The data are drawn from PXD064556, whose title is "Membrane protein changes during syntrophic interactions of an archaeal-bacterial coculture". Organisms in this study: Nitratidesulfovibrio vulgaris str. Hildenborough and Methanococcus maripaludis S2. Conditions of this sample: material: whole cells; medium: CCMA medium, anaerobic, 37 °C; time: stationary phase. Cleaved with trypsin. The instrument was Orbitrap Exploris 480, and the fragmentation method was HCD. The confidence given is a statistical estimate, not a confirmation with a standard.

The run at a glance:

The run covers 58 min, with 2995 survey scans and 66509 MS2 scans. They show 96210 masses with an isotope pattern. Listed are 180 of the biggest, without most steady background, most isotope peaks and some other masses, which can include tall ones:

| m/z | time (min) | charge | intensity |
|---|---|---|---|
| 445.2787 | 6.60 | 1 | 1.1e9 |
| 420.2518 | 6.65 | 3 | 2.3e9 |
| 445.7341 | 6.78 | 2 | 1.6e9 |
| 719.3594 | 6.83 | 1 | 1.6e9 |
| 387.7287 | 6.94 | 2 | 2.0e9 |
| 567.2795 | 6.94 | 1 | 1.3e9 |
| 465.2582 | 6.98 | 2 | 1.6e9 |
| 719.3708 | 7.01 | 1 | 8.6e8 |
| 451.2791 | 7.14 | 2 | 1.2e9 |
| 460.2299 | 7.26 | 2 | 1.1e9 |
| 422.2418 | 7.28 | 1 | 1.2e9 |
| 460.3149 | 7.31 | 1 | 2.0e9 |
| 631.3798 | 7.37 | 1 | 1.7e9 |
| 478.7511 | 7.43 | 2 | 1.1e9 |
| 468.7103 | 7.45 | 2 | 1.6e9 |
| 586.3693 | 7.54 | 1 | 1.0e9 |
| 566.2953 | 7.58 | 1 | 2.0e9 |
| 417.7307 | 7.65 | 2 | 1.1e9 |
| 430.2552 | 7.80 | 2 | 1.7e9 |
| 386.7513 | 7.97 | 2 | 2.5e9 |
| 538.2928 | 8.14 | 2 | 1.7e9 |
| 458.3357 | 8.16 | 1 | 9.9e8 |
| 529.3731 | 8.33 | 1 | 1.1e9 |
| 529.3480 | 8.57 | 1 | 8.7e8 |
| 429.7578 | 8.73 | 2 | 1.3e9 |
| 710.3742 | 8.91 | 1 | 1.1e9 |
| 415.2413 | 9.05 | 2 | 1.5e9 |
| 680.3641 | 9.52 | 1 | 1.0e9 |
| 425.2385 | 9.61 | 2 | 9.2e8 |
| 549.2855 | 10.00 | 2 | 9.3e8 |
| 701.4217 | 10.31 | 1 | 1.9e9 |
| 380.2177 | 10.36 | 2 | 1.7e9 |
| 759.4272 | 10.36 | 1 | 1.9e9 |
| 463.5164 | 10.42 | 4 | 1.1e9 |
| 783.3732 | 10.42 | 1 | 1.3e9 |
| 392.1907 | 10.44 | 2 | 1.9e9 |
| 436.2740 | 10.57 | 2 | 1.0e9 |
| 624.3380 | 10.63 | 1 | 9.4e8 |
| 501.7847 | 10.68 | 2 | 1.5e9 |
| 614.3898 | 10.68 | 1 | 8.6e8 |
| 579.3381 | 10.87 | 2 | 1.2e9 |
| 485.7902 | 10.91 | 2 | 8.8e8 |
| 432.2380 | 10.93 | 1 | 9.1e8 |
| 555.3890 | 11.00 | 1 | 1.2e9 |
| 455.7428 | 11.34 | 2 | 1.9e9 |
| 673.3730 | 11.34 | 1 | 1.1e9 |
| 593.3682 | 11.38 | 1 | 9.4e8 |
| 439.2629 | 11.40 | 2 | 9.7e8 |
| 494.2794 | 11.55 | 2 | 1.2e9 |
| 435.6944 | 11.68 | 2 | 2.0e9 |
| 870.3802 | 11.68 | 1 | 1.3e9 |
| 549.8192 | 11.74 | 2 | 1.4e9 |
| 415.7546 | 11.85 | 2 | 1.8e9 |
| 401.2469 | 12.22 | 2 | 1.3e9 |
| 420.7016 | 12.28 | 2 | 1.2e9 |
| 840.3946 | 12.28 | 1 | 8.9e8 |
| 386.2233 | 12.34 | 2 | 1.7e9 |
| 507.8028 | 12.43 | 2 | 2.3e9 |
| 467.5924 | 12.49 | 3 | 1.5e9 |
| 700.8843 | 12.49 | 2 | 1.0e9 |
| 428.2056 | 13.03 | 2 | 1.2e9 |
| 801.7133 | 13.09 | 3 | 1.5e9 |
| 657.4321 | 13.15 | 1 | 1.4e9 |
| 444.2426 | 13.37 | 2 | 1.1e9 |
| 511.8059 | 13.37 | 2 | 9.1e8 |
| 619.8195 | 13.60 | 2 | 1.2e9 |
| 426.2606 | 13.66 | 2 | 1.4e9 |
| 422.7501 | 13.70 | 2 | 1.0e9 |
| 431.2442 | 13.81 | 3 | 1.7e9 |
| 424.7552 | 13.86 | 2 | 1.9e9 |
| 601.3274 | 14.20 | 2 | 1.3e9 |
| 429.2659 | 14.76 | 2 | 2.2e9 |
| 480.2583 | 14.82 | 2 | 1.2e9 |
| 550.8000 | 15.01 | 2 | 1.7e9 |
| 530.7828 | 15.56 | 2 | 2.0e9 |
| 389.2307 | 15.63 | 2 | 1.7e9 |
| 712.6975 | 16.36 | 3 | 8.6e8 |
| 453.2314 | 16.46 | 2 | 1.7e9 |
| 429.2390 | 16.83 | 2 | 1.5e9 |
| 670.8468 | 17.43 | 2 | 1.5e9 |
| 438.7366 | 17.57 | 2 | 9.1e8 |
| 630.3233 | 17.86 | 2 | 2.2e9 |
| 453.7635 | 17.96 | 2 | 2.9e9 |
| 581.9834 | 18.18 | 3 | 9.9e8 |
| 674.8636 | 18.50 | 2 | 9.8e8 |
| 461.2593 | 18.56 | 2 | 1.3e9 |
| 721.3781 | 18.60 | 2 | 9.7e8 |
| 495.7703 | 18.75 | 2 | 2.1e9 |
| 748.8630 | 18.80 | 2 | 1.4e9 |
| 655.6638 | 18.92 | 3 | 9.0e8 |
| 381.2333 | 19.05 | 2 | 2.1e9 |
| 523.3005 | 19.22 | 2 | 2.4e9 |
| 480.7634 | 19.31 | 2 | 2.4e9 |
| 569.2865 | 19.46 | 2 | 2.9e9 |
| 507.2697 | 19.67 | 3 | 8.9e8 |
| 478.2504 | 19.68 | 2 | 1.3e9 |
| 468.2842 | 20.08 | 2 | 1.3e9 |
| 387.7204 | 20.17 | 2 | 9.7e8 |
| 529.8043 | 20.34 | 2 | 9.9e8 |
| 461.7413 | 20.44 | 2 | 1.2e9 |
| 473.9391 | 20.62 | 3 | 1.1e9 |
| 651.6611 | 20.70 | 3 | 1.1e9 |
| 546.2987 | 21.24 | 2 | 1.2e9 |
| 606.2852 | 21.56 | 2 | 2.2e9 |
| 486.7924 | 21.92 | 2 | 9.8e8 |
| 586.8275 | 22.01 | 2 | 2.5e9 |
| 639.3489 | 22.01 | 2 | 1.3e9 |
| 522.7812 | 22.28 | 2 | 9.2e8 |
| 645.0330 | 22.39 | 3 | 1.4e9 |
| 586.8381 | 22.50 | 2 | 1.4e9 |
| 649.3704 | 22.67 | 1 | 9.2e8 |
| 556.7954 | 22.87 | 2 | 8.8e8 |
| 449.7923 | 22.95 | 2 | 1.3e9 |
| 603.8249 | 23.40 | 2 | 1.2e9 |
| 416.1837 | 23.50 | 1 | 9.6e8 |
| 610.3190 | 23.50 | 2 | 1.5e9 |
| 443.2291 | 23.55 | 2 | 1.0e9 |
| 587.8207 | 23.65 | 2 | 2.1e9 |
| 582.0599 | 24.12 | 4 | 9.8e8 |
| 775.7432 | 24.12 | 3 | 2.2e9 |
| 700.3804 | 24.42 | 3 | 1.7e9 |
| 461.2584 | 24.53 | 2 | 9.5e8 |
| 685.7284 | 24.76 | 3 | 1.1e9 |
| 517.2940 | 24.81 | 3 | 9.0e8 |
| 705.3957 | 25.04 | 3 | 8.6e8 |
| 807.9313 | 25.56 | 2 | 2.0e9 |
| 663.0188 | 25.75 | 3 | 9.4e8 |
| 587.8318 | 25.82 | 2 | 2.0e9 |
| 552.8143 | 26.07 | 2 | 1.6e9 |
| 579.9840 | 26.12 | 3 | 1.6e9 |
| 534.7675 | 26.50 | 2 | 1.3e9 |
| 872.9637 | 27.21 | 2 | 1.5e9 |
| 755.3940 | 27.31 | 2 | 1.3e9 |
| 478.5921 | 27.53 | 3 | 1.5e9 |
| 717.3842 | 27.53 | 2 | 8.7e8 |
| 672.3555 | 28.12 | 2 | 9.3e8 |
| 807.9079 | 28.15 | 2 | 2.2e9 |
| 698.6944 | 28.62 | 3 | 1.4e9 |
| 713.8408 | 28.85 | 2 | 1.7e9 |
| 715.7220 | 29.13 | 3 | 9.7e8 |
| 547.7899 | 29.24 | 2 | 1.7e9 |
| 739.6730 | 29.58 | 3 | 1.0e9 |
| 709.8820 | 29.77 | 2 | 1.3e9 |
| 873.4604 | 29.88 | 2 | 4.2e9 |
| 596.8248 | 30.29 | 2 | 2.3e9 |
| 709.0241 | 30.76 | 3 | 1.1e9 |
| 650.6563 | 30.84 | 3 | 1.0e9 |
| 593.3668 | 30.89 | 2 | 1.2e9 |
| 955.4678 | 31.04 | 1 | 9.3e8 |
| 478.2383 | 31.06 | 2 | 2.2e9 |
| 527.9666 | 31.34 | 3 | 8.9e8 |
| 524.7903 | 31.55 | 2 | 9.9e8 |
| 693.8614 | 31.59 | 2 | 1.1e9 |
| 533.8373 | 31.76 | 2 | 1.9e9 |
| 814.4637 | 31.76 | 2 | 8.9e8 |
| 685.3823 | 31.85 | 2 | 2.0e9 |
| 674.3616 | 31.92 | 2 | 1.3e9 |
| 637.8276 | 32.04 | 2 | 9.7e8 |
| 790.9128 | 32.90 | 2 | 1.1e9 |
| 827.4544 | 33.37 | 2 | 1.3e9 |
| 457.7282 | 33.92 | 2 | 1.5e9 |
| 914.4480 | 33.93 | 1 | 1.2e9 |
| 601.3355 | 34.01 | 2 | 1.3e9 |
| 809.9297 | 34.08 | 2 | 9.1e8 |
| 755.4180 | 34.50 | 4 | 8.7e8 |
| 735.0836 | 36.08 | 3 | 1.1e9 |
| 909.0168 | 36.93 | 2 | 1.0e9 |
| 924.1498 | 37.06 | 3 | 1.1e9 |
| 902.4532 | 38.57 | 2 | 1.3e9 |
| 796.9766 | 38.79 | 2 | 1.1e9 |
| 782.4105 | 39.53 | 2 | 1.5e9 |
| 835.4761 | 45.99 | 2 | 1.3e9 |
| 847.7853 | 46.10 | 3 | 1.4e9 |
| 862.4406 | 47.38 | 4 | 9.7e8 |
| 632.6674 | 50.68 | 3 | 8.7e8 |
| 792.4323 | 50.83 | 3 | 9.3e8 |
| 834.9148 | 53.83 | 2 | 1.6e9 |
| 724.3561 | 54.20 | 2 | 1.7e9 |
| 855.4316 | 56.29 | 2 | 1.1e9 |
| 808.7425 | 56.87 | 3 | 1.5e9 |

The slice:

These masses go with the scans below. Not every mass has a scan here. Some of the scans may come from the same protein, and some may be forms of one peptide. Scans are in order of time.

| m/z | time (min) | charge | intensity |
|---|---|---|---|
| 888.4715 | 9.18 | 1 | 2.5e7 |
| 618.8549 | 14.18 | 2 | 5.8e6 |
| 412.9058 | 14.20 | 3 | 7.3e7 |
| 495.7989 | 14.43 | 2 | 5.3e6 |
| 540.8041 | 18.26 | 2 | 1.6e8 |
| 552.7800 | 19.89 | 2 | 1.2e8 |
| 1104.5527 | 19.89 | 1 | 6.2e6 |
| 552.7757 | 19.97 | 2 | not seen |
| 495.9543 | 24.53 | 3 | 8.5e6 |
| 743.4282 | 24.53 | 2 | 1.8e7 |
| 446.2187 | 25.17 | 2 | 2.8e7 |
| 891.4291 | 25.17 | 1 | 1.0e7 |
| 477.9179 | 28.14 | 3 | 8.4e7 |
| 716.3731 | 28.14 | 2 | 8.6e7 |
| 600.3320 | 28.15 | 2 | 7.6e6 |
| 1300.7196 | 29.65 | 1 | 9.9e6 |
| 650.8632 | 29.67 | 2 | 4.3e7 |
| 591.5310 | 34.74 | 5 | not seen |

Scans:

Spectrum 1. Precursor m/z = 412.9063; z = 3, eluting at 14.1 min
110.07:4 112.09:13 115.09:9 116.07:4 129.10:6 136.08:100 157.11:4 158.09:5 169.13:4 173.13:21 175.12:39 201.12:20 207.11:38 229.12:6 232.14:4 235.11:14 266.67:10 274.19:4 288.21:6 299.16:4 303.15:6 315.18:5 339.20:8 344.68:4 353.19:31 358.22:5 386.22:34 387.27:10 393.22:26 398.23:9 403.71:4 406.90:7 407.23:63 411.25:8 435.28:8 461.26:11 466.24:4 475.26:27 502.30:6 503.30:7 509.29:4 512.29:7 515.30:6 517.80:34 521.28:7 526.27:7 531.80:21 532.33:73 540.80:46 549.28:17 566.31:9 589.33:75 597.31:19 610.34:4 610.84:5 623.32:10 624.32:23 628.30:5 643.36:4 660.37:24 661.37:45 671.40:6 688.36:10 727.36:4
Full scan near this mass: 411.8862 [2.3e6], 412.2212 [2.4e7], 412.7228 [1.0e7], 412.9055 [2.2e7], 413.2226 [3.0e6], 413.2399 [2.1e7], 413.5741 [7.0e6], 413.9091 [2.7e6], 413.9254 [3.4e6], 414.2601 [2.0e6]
Peaks accounted for: 175.12 y1 +R, 288.21 y2 +L, 435.28 y3 +F, 532.33 y4 +P, 266.67 y4++, 512.29 y8++, 540.80 y9++ +G, 315.18 b3 +RGT, 158.09 b3++, 386.22 b4 +A, 549.28 b5 +Y, 353.19 b6++ +R, 475.26 b8++ +PF, 531.80 b9++ +L, 157.11 y1-H2O, 515.30 y4-NH3, 671.40 y5-NH3, 688.36 b6-NH3, 344.68 b6-NH3++, 358.22 a4, 521.28 a5, 406.90 prec-H2O+++, 407.23 prec-NH3+++, 207.11 internal AY-CO, 235.11 internal AY, 112.09 immonium R-NH3, 136.08 immonium Y
Assignment: RGTAYRPFLR
Estimated probability: 0.99
Close rivals: none in contention

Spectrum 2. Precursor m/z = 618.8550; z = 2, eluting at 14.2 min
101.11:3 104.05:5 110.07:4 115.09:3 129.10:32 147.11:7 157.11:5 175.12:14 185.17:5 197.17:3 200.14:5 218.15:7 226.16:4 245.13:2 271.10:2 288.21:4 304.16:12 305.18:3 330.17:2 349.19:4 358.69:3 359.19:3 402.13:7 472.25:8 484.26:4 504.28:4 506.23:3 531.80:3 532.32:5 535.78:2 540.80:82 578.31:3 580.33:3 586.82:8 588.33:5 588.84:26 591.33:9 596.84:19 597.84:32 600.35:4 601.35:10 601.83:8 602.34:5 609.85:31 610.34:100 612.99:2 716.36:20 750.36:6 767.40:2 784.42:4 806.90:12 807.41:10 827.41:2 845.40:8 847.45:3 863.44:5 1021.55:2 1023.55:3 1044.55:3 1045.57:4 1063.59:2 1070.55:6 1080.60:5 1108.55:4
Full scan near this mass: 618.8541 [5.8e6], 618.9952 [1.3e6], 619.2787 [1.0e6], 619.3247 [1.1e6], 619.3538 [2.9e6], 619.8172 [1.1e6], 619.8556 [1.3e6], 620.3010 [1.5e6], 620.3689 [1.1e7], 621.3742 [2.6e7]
Same neutral mass as scan 1, at another charge and at about the same time. The peaks in common include that scan's b9++, y1, y2, y4 and y9++.
Peaks accounted for: 175.12 y1 +R, 288.21 y2 +L, 532.32 y4 +PF, 1080.60 y9, 540.80 y9++, 531.80 b9++, 157.11 y1-H2O, 784.42 b7-H2O, 1045.57 b9-NH3, 609.85 prec-H2O++, 610.34 prec-NH3++, 245.13 internal PF
Assignment: RGTAYRPFLR
Estimated probability: 0.90
Close rivals: none in contention

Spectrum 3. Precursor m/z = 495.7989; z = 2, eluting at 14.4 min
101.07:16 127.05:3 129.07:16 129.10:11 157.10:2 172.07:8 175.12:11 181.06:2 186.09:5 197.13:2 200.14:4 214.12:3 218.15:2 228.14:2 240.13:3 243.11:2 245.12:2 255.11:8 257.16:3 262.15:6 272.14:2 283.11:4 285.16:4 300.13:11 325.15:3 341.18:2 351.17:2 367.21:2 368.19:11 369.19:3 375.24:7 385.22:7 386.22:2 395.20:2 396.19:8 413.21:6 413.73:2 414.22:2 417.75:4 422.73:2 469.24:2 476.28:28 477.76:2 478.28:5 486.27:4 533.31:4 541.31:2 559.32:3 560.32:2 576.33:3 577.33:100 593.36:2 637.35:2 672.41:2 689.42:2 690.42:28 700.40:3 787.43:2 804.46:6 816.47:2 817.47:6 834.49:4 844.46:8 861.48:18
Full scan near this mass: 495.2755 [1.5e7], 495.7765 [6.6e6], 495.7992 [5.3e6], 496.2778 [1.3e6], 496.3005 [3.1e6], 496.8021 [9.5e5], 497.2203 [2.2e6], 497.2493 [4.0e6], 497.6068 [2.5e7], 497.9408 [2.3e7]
Peaks accounted for: 175.12 y1 +R, 593.36 y4 +YVR, 834.49 y7 +GAL, 417.75 y7++, 157.10 b2 +GV, 214.12 b3 +G, 285.16 b4 +A, 816.47 b8, 576.33 y4-NH3, 817.47 y7-NH3, 129.10 a2, 257.16 a4
Assignment: GVGALYVRR
Estimated probability: 0.90
Close rivals: none in contention
Likely co-fragmented peptide: GAGNITTLSR (2+), giving 129.07 b2, 186.09 b3, 262.15 y2, 300.13 b4, 375.24 y3, 413.21 b5, 476.28 y4, 577.33 y5, 690.42 y6, 804.46 y7, 861.48 y8

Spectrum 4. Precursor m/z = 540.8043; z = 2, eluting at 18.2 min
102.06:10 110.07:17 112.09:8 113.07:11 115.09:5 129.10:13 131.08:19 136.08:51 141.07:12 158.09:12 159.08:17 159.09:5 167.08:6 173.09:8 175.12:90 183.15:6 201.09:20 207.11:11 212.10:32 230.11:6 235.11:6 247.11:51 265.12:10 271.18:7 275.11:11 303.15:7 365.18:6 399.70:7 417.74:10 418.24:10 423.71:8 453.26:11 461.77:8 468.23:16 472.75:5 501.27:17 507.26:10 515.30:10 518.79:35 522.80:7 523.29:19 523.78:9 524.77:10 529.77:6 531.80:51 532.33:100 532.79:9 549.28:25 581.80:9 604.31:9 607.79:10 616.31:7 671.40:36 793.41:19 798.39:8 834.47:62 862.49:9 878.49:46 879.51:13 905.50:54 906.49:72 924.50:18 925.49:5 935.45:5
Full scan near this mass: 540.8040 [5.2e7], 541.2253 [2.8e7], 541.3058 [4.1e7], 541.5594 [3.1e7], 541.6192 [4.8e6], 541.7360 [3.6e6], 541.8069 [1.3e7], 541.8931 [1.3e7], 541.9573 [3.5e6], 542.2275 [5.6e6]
Compared with scan 1, the neutral mass is about 156.10 Da lighter. The peaks in common include scan 1's y1 and y4. Shifted by that mass: scan 1's b3 to 159.08 (b2 here), b4 to 230.11 (b3 here).
Peaks accounted for: 175.12 y1 +R, 532.33 y4 +PFL, 461.77 y7++ +AYR, 159.08 b2 +GT, 230.11 b3 +A, 549.28 b5 +YR, 793.41 b7 +PF, 906.49 b8 +L, 158.09 y1-NH3, 271.18 y2-NH3, 515.30 y4-NH3, 671.40 y5-NH3, 834.47 y6-NH3, 417.74 y6-NH3++, 905.50 y7-NH3, 453.26 y7-NH3++, 141.07 b2-H2O, 212.10 b3-H2O, 131.08 a2, 878.49 a8, 531.80 prec-H2O++, 173.09 internal TA, 207.11 internal AY-CO, 235.11 internal AY, 112.09 immonium R-NH3, 136.08 immonium Y, 418.24 y6-NH3++ 13C
Assignment: GTAYRPFLR
Estimated probability: 0.99
Close rivals: none in contention

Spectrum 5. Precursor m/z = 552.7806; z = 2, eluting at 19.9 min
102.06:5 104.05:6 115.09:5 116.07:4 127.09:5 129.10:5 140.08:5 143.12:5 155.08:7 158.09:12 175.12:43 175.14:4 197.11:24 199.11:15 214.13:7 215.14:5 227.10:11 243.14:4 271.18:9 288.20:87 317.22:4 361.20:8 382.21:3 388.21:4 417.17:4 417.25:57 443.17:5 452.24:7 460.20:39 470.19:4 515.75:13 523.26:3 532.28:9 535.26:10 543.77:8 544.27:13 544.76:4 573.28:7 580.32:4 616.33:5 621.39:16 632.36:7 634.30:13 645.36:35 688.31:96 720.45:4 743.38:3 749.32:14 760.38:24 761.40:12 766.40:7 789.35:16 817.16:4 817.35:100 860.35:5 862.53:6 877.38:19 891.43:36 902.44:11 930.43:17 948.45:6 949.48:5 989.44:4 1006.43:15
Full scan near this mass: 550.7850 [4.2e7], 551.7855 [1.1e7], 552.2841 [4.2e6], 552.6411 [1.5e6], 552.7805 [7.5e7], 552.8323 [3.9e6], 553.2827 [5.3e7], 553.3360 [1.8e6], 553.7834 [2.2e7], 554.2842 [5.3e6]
Peaks accounted for: 175.12 y1 +R, 288.20 y2 +L, 417.25 y3 +E, 532.28 y4 +D, 645.36 y5 +L, 760.38 y6 +D, 891.43 y7 +M, 214.13 b2 +GR, 460.20 b4 +MD, 573.28 b5 +L, 688.31 b6 +D, 817.35 b7 +E, 930.43 b8 +L, 158.09 y1-NH3, 271.18 y2-NH3, 515.75 y8-NH3++, 197.11 b2-NH3, 443.17 b4-NH3, 789.35 a7, 543.77 prec-H2O++, 544.27 prec-NH3++, 215.14 internal EL-CO, 243.14 internal EL, 102.06 immonium E, 104.05 immonium M
Assignment: GRMDLDELR
Estimated probability: 0.99
Close rivals: none in contention

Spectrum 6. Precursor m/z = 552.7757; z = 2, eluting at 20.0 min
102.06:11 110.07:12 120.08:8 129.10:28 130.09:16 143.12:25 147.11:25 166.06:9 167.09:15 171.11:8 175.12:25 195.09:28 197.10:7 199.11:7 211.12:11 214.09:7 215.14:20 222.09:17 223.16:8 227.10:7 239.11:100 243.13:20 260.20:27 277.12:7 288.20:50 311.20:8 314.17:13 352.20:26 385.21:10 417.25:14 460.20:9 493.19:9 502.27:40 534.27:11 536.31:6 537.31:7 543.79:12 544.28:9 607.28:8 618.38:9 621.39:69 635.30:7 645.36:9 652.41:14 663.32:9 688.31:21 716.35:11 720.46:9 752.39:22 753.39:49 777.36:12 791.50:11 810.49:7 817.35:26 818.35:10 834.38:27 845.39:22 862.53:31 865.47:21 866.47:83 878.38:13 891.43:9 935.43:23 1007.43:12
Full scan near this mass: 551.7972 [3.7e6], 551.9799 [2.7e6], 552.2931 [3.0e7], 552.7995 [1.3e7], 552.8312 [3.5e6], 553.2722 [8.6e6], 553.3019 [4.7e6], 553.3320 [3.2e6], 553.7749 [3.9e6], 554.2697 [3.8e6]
Same precursor as scan 5 and at about the same time. The peaks in common include that scan's b4, b6, b7, y1, y2, y3, y5 and y7.
Peaks accounted for: 175.12 y1 +R, 288.20 y2 +L, 417.25 y3 +E, 645.36 y5 +LD, 891.43 y7 +MD, 460.20 b4, 688.31 b6 +LD, 817.35 b7 +E, 197.10 b2-NH3, 222.09 b4-NH3++, 102.06 immonium E
Assignment: GRMDLDELR
Estimated probability: 0.90
Close rivals: none in contention
Likely co-fragmented peptide: THISEFELK (2+), giving 147.11 y1, 239.11 b2, 260.20 y2, 352.20 b3, 536.31 y4, 752.39 y6, 865.47 y7

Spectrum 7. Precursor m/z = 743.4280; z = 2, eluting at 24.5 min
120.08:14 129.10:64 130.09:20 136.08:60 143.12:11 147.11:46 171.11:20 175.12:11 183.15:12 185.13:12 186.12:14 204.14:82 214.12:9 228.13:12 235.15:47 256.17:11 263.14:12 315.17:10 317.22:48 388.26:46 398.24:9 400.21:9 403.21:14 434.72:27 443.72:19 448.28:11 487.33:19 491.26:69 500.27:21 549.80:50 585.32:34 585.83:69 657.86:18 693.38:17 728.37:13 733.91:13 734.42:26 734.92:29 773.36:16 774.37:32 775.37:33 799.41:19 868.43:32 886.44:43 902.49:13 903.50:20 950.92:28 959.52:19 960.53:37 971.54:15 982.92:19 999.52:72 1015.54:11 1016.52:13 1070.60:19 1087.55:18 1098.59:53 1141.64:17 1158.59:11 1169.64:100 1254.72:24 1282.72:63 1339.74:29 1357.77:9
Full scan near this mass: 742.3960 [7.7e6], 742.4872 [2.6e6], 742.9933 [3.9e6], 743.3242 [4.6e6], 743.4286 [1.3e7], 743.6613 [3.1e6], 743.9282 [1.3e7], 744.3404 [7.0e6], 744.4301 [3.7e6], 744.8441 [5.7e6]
Peaks accounted for: 147.11 y1 +K, 204.14 y2 +G, 317.22 y3 +L, 388.26 y4 +A, 487.33 y5 +V, 728.37 b7, 799.41 b8 +A, 400.21 b8++, 886.44 b9 +S, 443.72 b9++, 999.52 b10 +I, 500.27 b10++, 1098.59 b11 +V, 549.80 b11++, 1169.64 b12 +A, 585.32 b12++, 1282.72 b13 +L, 1339.74 b14 +G, 129.10 y1-H2O, 130.09 y1-NH3, 186.12 y2-H2O, 868.43 b9-H2O, 434.72 b9-H2O++, 491.26 b10-H2O++, 971.54 a10, 1070.60 a11, 1141.64 a12, 1254.72 a13, 734.42 prec-H2O++, 734.92 prec-NH3++, 143.12 internal VA-CO, 171.11 internal VA, 185.13 internal AL, 214.12 internal NV
Assignment: RAGTENVASIVALGK
Estimated probability: 0.99
Close rivals: none in contention

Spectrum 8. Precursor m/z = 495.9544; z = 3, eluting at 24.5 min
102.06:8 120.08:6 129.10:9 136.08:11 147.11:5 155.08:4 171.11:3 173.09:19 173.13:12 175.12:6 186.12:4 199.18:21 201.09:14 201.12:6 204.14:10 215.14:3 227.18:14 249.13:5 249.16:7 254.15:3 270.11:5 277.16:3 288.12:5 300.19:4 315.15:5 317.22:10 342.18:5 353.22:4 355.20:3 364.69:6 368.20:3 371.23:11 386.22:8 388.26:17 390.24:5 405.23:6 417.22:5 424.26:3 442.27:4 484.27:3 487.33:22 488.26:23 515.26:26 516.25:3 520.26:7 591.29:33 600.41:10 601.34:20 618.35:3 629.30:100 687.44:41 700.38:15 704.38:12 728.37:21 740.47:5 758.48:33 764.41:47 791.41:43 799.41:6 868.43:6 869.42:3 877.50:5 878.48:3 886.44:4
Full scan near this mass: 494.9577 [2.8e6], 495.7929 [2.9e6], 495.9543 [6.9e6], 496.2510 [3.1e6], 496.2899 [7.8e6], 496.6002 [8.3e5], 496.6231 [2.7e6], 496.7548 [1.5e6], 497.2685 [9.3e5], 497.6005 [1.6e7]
Same neutral mass as scan 7, at another charge and at about the same time. Shared peaks include that scan's b7, b8, b9, y1, y2, y3, y4 and y5.
Peaks accounted for: 147.11 y1 +K, 204.14 y2 +G, 317.22 y3 +L, 388.26 y4 +A, 487.33 y5 +V, 600.41 y6 +I, 687.44 y7 +S, 758.48 y8 +A, 386.22 b4, 515.26 b5 +E, 629.30 b6 +N, 315.15 b6++, 728.37 b7 +V, 364.69 b7++, 799.41 b8 +A, 886.44 b9 +S, 129.10 y1-H2O, 186.12 y2-H2O, 300.19 y3-NH3, 371.23 y4-NH3, 740.47 y8-H2O, 368.20 b4-H2O, 249.13 b5-H2O++, 868.43 b9-H2O, 869.42 b9-NH3, 700.38 a7, 171.11 internal VA, 173.13 internal SI-CO, 201.12 internal SI, 270.11 internal GTE-H2O, 288.12 internal GTE, 102.06 immonium E
Assignment: RAGTENVASIVALGK
Estimated probability: 0.99
Close rivals: none in contention
Likely co-fragmented peptide: LLYLANAGR (2+), giving 175.12 y1, 227.18 b2, 390.24 b3, 417.22 y4, 488.26 y5, 764.41 y7, 877.50 y8

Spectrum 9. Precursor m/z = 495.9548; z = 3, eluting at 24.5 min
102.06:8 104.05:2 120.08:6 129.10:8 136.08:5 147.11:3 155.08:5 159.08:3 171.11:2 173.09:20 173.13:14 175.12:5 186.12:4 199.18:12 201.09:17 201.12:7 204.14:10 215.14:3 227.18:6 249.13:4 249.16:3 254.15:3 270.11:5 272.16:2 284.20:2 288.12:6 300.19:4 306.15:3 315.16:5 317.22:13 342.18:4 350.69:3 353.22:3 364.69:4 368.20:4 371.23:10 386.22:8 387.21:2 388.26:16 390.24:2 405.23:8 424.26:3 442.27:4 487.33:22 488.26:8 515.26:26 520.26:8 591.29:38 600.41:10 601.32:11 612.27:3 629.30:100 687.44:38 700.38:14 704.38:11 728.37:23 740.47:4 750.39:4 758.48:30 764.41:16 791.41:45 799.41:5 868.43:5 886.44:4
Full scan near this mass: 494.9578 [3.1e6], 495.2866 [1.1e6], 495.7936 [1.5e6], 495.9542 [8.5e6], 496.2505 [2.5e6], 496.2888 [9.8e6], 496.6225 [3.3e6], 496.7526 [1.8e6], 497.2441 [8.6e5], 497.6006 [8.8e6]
Same neutral mass as scan 7, at another charge and at about the same time. Recurring here: scan 7's b7, b8, b9, y1, y2, y3, y4 and y5.
Peaks accounted for: 147.11 y1 +K, 204.14 y2 +G, 317.22 y3 +L, 388.26 y4 +A, 487.33 y5 +V, 600.41 y6 +I, 687.44 y7 +S, 758.48 y8 +A, 386.22 b4, 515.26 b5 +E, 629.30 b6 +N, 315.16 b6++, 728.37 b7 +V, 364.69 b7++, 799.41 b8 +A, 886.44 b9 +S, 129.10 y1-H2O, 186.12 y2-H2O, 300.19 y3-NH3, 371.23 y4-NH3, 740.47 y8-H2O, 368.20 b4-H2O, 249.13 b5-H2O++, 612.27 b6-NH3, 306.15 b6-H2O++, 868.43 b9-H2O, 700.38 a7, 159.08 internal GT, 171.11 internal VA, 173.13 internal SI-CO, 201.12 internal SI, 254.15 internal ASI-H2O, 270.11 internal GTE-H2O, 272.16 internal ASI, 284.20 internal IVA, 288.12 internal GTE, 102.06 immonium E
Assignment: RAGTENVASIVALGK
Estimated probability: 0.99
Close rivals: none in contention

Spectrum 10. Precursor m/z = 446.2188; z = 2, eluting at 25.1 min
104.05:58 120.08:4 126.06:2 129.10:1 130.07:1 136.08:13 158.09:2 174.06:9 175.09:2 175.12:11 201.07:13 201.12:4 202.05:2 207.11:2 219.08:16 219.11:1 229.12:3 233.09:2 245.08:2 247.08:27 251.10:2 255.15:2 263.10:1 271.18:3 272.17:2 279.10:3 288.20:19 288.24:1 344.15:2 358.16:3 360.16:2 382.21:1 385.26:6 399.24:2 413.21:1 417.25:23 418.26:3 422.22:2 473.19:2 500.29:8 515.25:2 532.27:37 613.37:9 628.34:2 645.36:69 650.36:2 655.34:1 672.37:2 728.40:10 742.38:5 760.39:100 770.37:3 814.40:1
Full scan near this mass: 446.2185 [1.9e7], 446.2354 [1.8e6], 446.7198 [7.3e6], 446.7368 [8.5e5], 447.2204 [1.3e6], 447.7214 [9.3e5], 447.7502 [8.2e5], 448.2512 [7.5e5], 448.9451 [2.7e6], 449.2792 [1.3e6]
Relative to scan 6, the neutral mass is about 213.11 Da lighter. The peaks in common include that scan's y1, y2, y3 and y5. Shifted by that mass: that scan's b4 to 247.08 (b2 here).
Peaks accounted for: 175.12 y1 +R, 288.20 y2 +L, 417.25 y3 +E, 532.27 y4 +D, 645.36 y5 +L, 760.39 y6 +D, 247.08 b2 +MD, 360.16 b3 +L, 158.09 y1-NH3, 271.18 y2-NH3, 399.24 y3-H2O, 515.25 y4-NH3, 628.34 y5-NH3, 742.38 y6-H2O, 219.08 a2, 201.12 internal DL-CO, 229.12 internal DL, 245.08 internal DE, 344.15 internal DLD, 358.16 internal LDE, 473.19 internal DLDE, 104.05 immonium M
Assignment: MDLDELR
Estimated probability: 0.99
Close rivals: none in contention

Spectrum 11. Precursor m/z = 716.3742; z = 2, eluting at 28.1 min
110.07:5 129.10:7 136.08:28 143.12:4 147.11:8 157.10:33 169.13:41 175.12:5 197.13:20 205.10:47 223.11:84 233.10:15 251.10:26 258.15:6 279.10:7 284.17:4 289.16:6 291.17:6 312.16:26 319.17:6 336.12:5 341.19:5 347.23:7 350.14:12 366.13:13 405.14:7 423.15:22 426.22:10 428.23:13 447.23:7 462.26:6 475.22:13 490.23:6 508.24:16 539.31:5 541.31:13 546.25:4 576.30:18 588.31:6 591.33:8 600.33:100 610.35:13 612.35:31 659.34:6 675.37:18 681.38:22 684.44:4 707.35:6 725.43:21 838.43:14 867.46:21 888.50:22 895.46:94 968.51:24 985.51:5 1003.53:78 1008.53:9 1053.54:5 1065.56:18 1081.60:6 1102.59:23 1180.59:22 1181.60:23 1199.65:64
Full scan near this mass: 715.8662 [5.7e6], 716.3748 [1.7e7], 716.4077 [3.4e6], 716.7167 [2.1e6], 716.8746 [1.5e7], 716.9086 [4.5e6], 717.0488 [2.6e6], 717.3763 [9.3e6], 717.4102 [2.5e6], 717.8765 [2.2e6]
Peaks accounted for: 147.11 y1 +K, 284.17 y2 +H, 341.19 y3 +G, 428.23 y4 +S, 541.31 y5 +L, 612.35 y6 +A, 725.43 y7 +L, 888.50 y8 +Y, 1003.53 y9 +D, 1102.59 y10 +V, 1199.65 y11 +P, 600.33 y11++, 233.10 b2 +TM, 129.10 y1-H2O, 985.51 y9-H2O, 591.33 y11-H2O++, 205.10 a2, 258.15 internal LSG, 312.16 internal PVD, 475.22 internal PVDY, 588.31 internal PVDYL, 659.34 internal PVDYLA, 110.07 immonium H, 136.08 immonium Y
Assignment: TMPVDYLALSGHK
Estimated probability: 0.99
Close rivals: none in contention

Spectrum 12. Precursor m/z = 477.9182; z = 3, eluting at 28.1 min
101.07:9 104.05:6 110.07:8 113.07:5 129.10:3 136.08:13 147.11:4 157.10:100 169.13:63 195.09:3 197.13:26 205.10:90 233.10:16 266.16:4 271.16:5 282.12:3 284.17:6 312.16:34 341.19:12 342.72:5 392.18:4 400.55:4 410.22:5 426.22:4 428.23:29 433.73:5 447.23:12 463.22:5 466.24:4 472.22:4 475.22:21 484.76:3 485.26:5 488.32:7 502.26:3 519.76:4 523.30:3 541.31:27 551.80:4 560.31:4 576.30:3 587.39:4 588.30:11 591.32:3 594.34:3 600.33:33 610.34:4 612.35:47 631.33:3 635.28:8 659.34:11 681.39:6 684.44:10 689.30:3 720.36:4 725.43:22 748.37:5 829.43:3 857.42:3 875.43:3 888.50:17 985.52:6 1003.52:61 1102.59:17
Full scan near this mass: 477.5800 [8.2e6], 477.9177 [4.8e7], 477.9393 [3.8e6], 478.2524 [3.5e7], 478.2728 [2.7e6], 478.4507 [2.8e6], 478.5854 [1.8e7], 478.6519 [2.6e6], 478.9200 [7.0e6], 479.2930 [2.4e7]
Same neutral mass as scan 11, in a different charge state and at about the same time. Recurring here: that scan's y4, y5, y6, y7, y8, y9, y10 and y11++.
Peaks accounted for: 147.11 y1 +K, 284.17 y2 +H, 341.19 y3 +G, 428.23 y4 +S, 541.31 y5 +L, 271.16 y5++, 612.35 y6 +A, 725.43 y7 +L, 888.50 y8 +Y, 1003.52 y9 +D, 502.26 y9++, 1102.59 y10 +V, 551.80 y10++, 600.33 y11++ +P, 400.55 y11+++, 233.10 b2 +TM, 129.10 y1-H2O, 266.16 y2-H2O, 410.22 y4-H2O, 523.30 y5-H2O, 594.34 y6-H2O, 985.52 y9-H2O, 591.32 y11-H2O++, 689.30 b6-H2O, 205.10 a2, 169.13 internal PV-CO, 195.09 internal GH, 197.13 internal PV, 282.12 internal SGH, 312.16 internal PVD, 392.18 internal DYL, 463.22 internal DYLA, 475.22 internal PVDY, 588.30 internal PVDYL, 659.34 internal PVDYLA, 104.05 immonium M, 110.07 immonium H, 136.08 immonium Y
Assignment: TMPVDYLALSGHK
Estimated probability: 0.99
Close rivals: none in contention

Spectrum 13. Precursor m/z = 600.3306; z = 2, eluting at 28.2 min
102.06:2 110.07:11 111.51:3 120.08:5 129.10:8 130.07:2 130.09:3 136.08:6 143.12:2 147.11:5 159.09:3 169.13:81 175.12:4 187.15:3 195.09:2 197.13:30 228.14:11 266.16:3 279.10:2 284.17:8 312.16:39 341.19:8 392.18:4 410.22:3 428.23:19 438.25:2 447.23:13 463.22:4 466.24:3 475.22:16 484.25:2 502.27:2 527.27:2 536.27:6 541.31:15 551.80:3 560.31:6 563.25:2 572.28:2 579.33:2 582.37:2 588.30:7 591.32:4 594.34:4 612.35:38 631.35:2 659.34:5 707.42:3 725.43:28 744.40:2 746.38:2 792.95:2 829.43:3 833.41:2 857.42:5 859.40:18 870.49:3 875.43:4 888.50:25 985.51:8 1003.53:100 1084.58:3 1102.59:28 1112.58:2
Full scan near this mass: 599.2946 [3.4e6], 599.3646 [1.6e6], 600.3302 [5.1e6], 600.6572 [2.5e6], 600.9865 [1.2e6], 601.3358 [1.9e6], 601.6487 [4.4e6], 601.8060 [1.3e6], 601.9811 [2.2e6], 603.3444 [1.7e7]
Compared with scan 12, the neutral mass is about 232.09 Da lighter. The two peak together, so the shorter may have broken off the longer in the ion source. Recurring here: scan 12's y5, y6, y7, y8, y9, y9++, y10 and y10++.
Peaks accounted for: 147.11 y1 +K, 284.17 y2 +H, 341.19 y3 +G, 428.23 y4 +S, 541.31 y5 +L, 612.35 y6 +A, 725.43 y7 +L, 888.50 y8 +Y, 1003.53 y9 +D, 502.27 y9++, 1102.59 y10 +V, 551.80 y10++, 197.13 b2 +PV, 312.16 b3 +D, 475.22 b4 +Y, 588.30 b5 +L, 659.34 b6 +A, 527.27 b10++, 129.10 y1-H2O, 130.09 y1-NH3, 266.16 y2-H2O, 410.22 y4-H2O, 594.34 y6-H2O, 707.42 y7-H2O, 870.49 y8-H2O, 985.51 y9-H2O, 1084.58 y10-H2O, 169.13 a2, 447.23 a4, 560.31 a5, 631.35 a6, 591.32 prec-H2O++, 195.09 internal GH, 279.10 internal DY, 392.18 internal DYL, 463.22 internal DYLA, 110.07 immonium H, 136.08 immonium Y
Assignment: PVDYLALSGHK
Estimated probability: 0.99
Close rivals: none in contention

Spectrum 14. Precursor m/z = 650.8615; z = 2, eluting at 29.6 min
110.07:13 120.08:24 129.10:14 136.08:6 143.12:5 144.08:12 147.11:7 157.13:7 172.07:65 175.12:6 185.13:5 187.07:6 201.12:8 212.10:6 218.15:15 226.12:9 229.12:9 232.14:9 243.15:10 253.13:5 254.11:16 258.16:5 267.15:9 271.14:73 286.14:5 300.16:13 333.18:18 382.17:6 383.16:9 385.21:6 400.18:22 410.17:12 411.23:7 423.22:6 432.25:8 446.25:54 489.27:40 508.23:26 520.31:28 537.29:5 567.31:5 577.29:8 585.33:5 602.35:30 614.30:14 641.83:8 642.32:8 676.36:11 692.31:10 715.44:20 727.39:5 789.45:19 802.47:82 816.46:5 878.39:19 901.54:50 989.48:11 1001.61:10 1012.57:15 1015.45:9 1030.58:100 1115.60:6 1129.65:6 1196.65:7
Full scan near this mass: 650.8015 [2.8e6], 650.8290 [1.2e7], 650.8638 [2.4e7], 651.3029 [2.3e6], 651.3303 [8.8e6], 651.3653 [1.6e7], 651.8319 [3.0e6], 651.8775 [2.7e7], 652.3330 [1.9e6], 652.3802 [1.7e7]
Peaks accounted for: 147.11 y1 +K, 218.15 y2 +A, 333.18 y3 +D, 432.25 y4 +V, 489.27 y5 +G, 602.35 y6 +L, 715.44 y7 +L, 802.47 y8 +S, 901.54 y9 +V, 1030.58 y10 +E, 1129.65 y11 +V, 172.07 b2 +NG, 271.14 b3 +V, 400.18 b4 +E, 129.10 y1-H2O, 201.12 y2-NH3, 585.33 y6-NH3, 1012.57 y10-H2O, 253.13 b3-H2O, 254.11 b3-NH3, 382.17 b4-H2O, 383.16 b4-NH3, 144.08 a2, 243.15 a3, 187.07 internal DA, 229.12 internal VE, 286.14 internal GVE, 385.21 internal GVEV
Assignment: NGVEVSLLGVDAK
Estimated probability: 0.99
Close rivals: none in contention

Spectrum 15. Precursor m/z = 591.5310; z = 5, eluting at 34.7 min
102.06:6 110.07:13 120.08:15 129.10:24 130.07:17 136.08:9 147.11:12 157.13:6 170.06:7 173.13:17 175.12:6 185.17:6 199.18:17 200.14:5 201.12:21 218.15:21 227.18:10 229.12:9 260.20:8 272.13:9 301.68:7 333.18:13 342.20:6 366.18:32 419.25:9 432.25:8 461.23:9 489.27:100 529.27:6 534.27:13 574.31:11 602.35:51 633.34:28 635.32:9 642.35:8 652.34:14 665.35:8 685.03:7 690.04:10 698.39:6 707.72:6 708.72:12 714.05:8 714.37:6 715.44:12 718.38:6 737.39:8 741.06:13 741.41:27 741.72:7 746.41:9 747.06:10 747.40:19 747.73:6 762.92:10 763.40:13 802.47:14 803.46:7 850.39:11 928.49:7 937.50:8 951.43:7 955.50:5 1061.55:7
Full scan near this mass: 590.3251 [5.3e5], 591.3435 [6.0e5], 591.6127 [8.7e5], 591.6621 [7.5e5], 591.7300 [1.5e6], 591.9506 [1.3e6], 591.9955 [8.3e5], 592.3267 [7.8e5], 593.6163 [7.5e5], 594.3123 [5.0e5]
Peaks accounted for: 147.11 y1 +K, 218.15 y2 +A, 333.18 y3 +D, 432.25 y4 +V, 489.27 y5 +G, 602.35 y6 +L, 301.68 y6++, 715.44 y7 +L, 802.47 y8 +S, 707.72 y20+++, 229.12 b2 +VE, 366.18 b3 +H, 534.27 b5 +PA, 633.34 b6 +V, 746.41 b7 +L, 698.39 b13++, 762.92 b14++ +E, 685.03 b19+++, 747.06 b21+++ +VS, 129.10 y1-H2O, 200.14 y2-H2O, 642.35 y13-H2O++, 201.12 a2, 199.18 internal LL-CO, 227.18 internal LL, 272.13 internal N[Deamidated]GV, 102.06 immonium E, 110.07 immonium H, 747.40 b21+++ 13C
Assignment: VEHPAVLSLAQHLEKN[Deamidated]GVEVSLLGVDAK
Estimated probability: 0.45
Close rivals: VEHPAVLSLAQHLEKNGVEVSLLGVDAK isolated at M+1 (prob. 0.15); VEHPAVLSLAQ[Deamidated]HLEKNGVEVSLLGVDAK (prob. 0.15)

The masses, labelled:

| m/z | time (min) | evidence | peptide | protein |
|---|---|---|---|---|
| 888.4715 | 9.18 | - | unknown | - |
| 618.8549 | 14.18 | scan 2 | RGTAYRPFLR | Cysteine desulfurase (Q72EB4) |
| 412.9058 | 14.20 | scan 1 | RGTAYRPFLR | Cysteine desulfurase (Q72EB4) |
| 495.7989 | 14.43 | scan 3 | GVGALYVRR | Cysteine desulfurase (Q72EB4) |
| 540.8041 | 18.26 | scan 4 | GTAYRPFLR | Cysteine desulfurase (Q72EB4) |
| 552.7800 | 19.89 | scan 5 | GRMDLDELR | Cysteine desulfurase (Q72EB4) |
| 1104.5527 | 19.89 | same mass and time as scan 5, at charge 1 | GRMDLDELR | Cysteine desulfurase (Q72EB4) |
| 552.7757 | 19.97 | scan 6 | GRMDLDELR | Cysteine desulfurase (Q72EB4) |
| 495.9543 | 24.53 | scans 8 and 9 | RAGTENVASIVALGK | Cysteine desulfurase (Q72EB4) |
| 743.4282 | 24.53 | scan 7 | RAGTENVASIVALGK | Cysteine desulfurase (Q72EB4) |
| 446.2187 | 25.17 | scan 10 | MDLDELR | Cysteine desulfurase (Q72EB4) |
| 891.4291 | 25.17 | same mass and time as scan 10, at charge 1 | MDLDELR | Cysteine desulfurase (Q72EB4) |
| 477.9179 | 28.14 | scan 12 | TMPVDYLALSGHK | Cysteine desulfurase (Q72EB4) |
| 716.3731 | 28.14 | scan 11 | TMPVDYLALSGHK | Cysteine desulfurase (Q72EB4) |
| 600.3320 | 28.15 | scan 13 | PVDYLALSGHK | Cysteine desulfurase (Q72EB4) |
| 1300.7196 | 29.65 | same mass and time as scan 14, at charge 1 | NGVEVSLLGVDAK | Cysteine desulfurase (Q72EB4) |
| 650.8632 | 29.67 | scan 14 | NGVEVSLLGVDAK | Cysteine desulfurase (Q72EB4) |
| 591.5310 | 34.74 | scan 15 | VEHPAVLSLAQHLEKN[Deamidated]GVEVSLLGVDAK (only a guess) | Cysteine desulfurase (Q72EB4), if the peptide is right |

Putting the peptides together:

- Scans 1, 2, 3, 4, 5, 6, 7, 8, 9, 10, 11, 12, 13 and 14: 9 peptides of Cysteine desulfurase (DVU_0664, Q72EB4, Nitratidesulfovibrio vulgaris). These scans cover residues 112-133, 189-201, 207-224 and 233-247 of its 394 residues. Scan 15 may belong here too.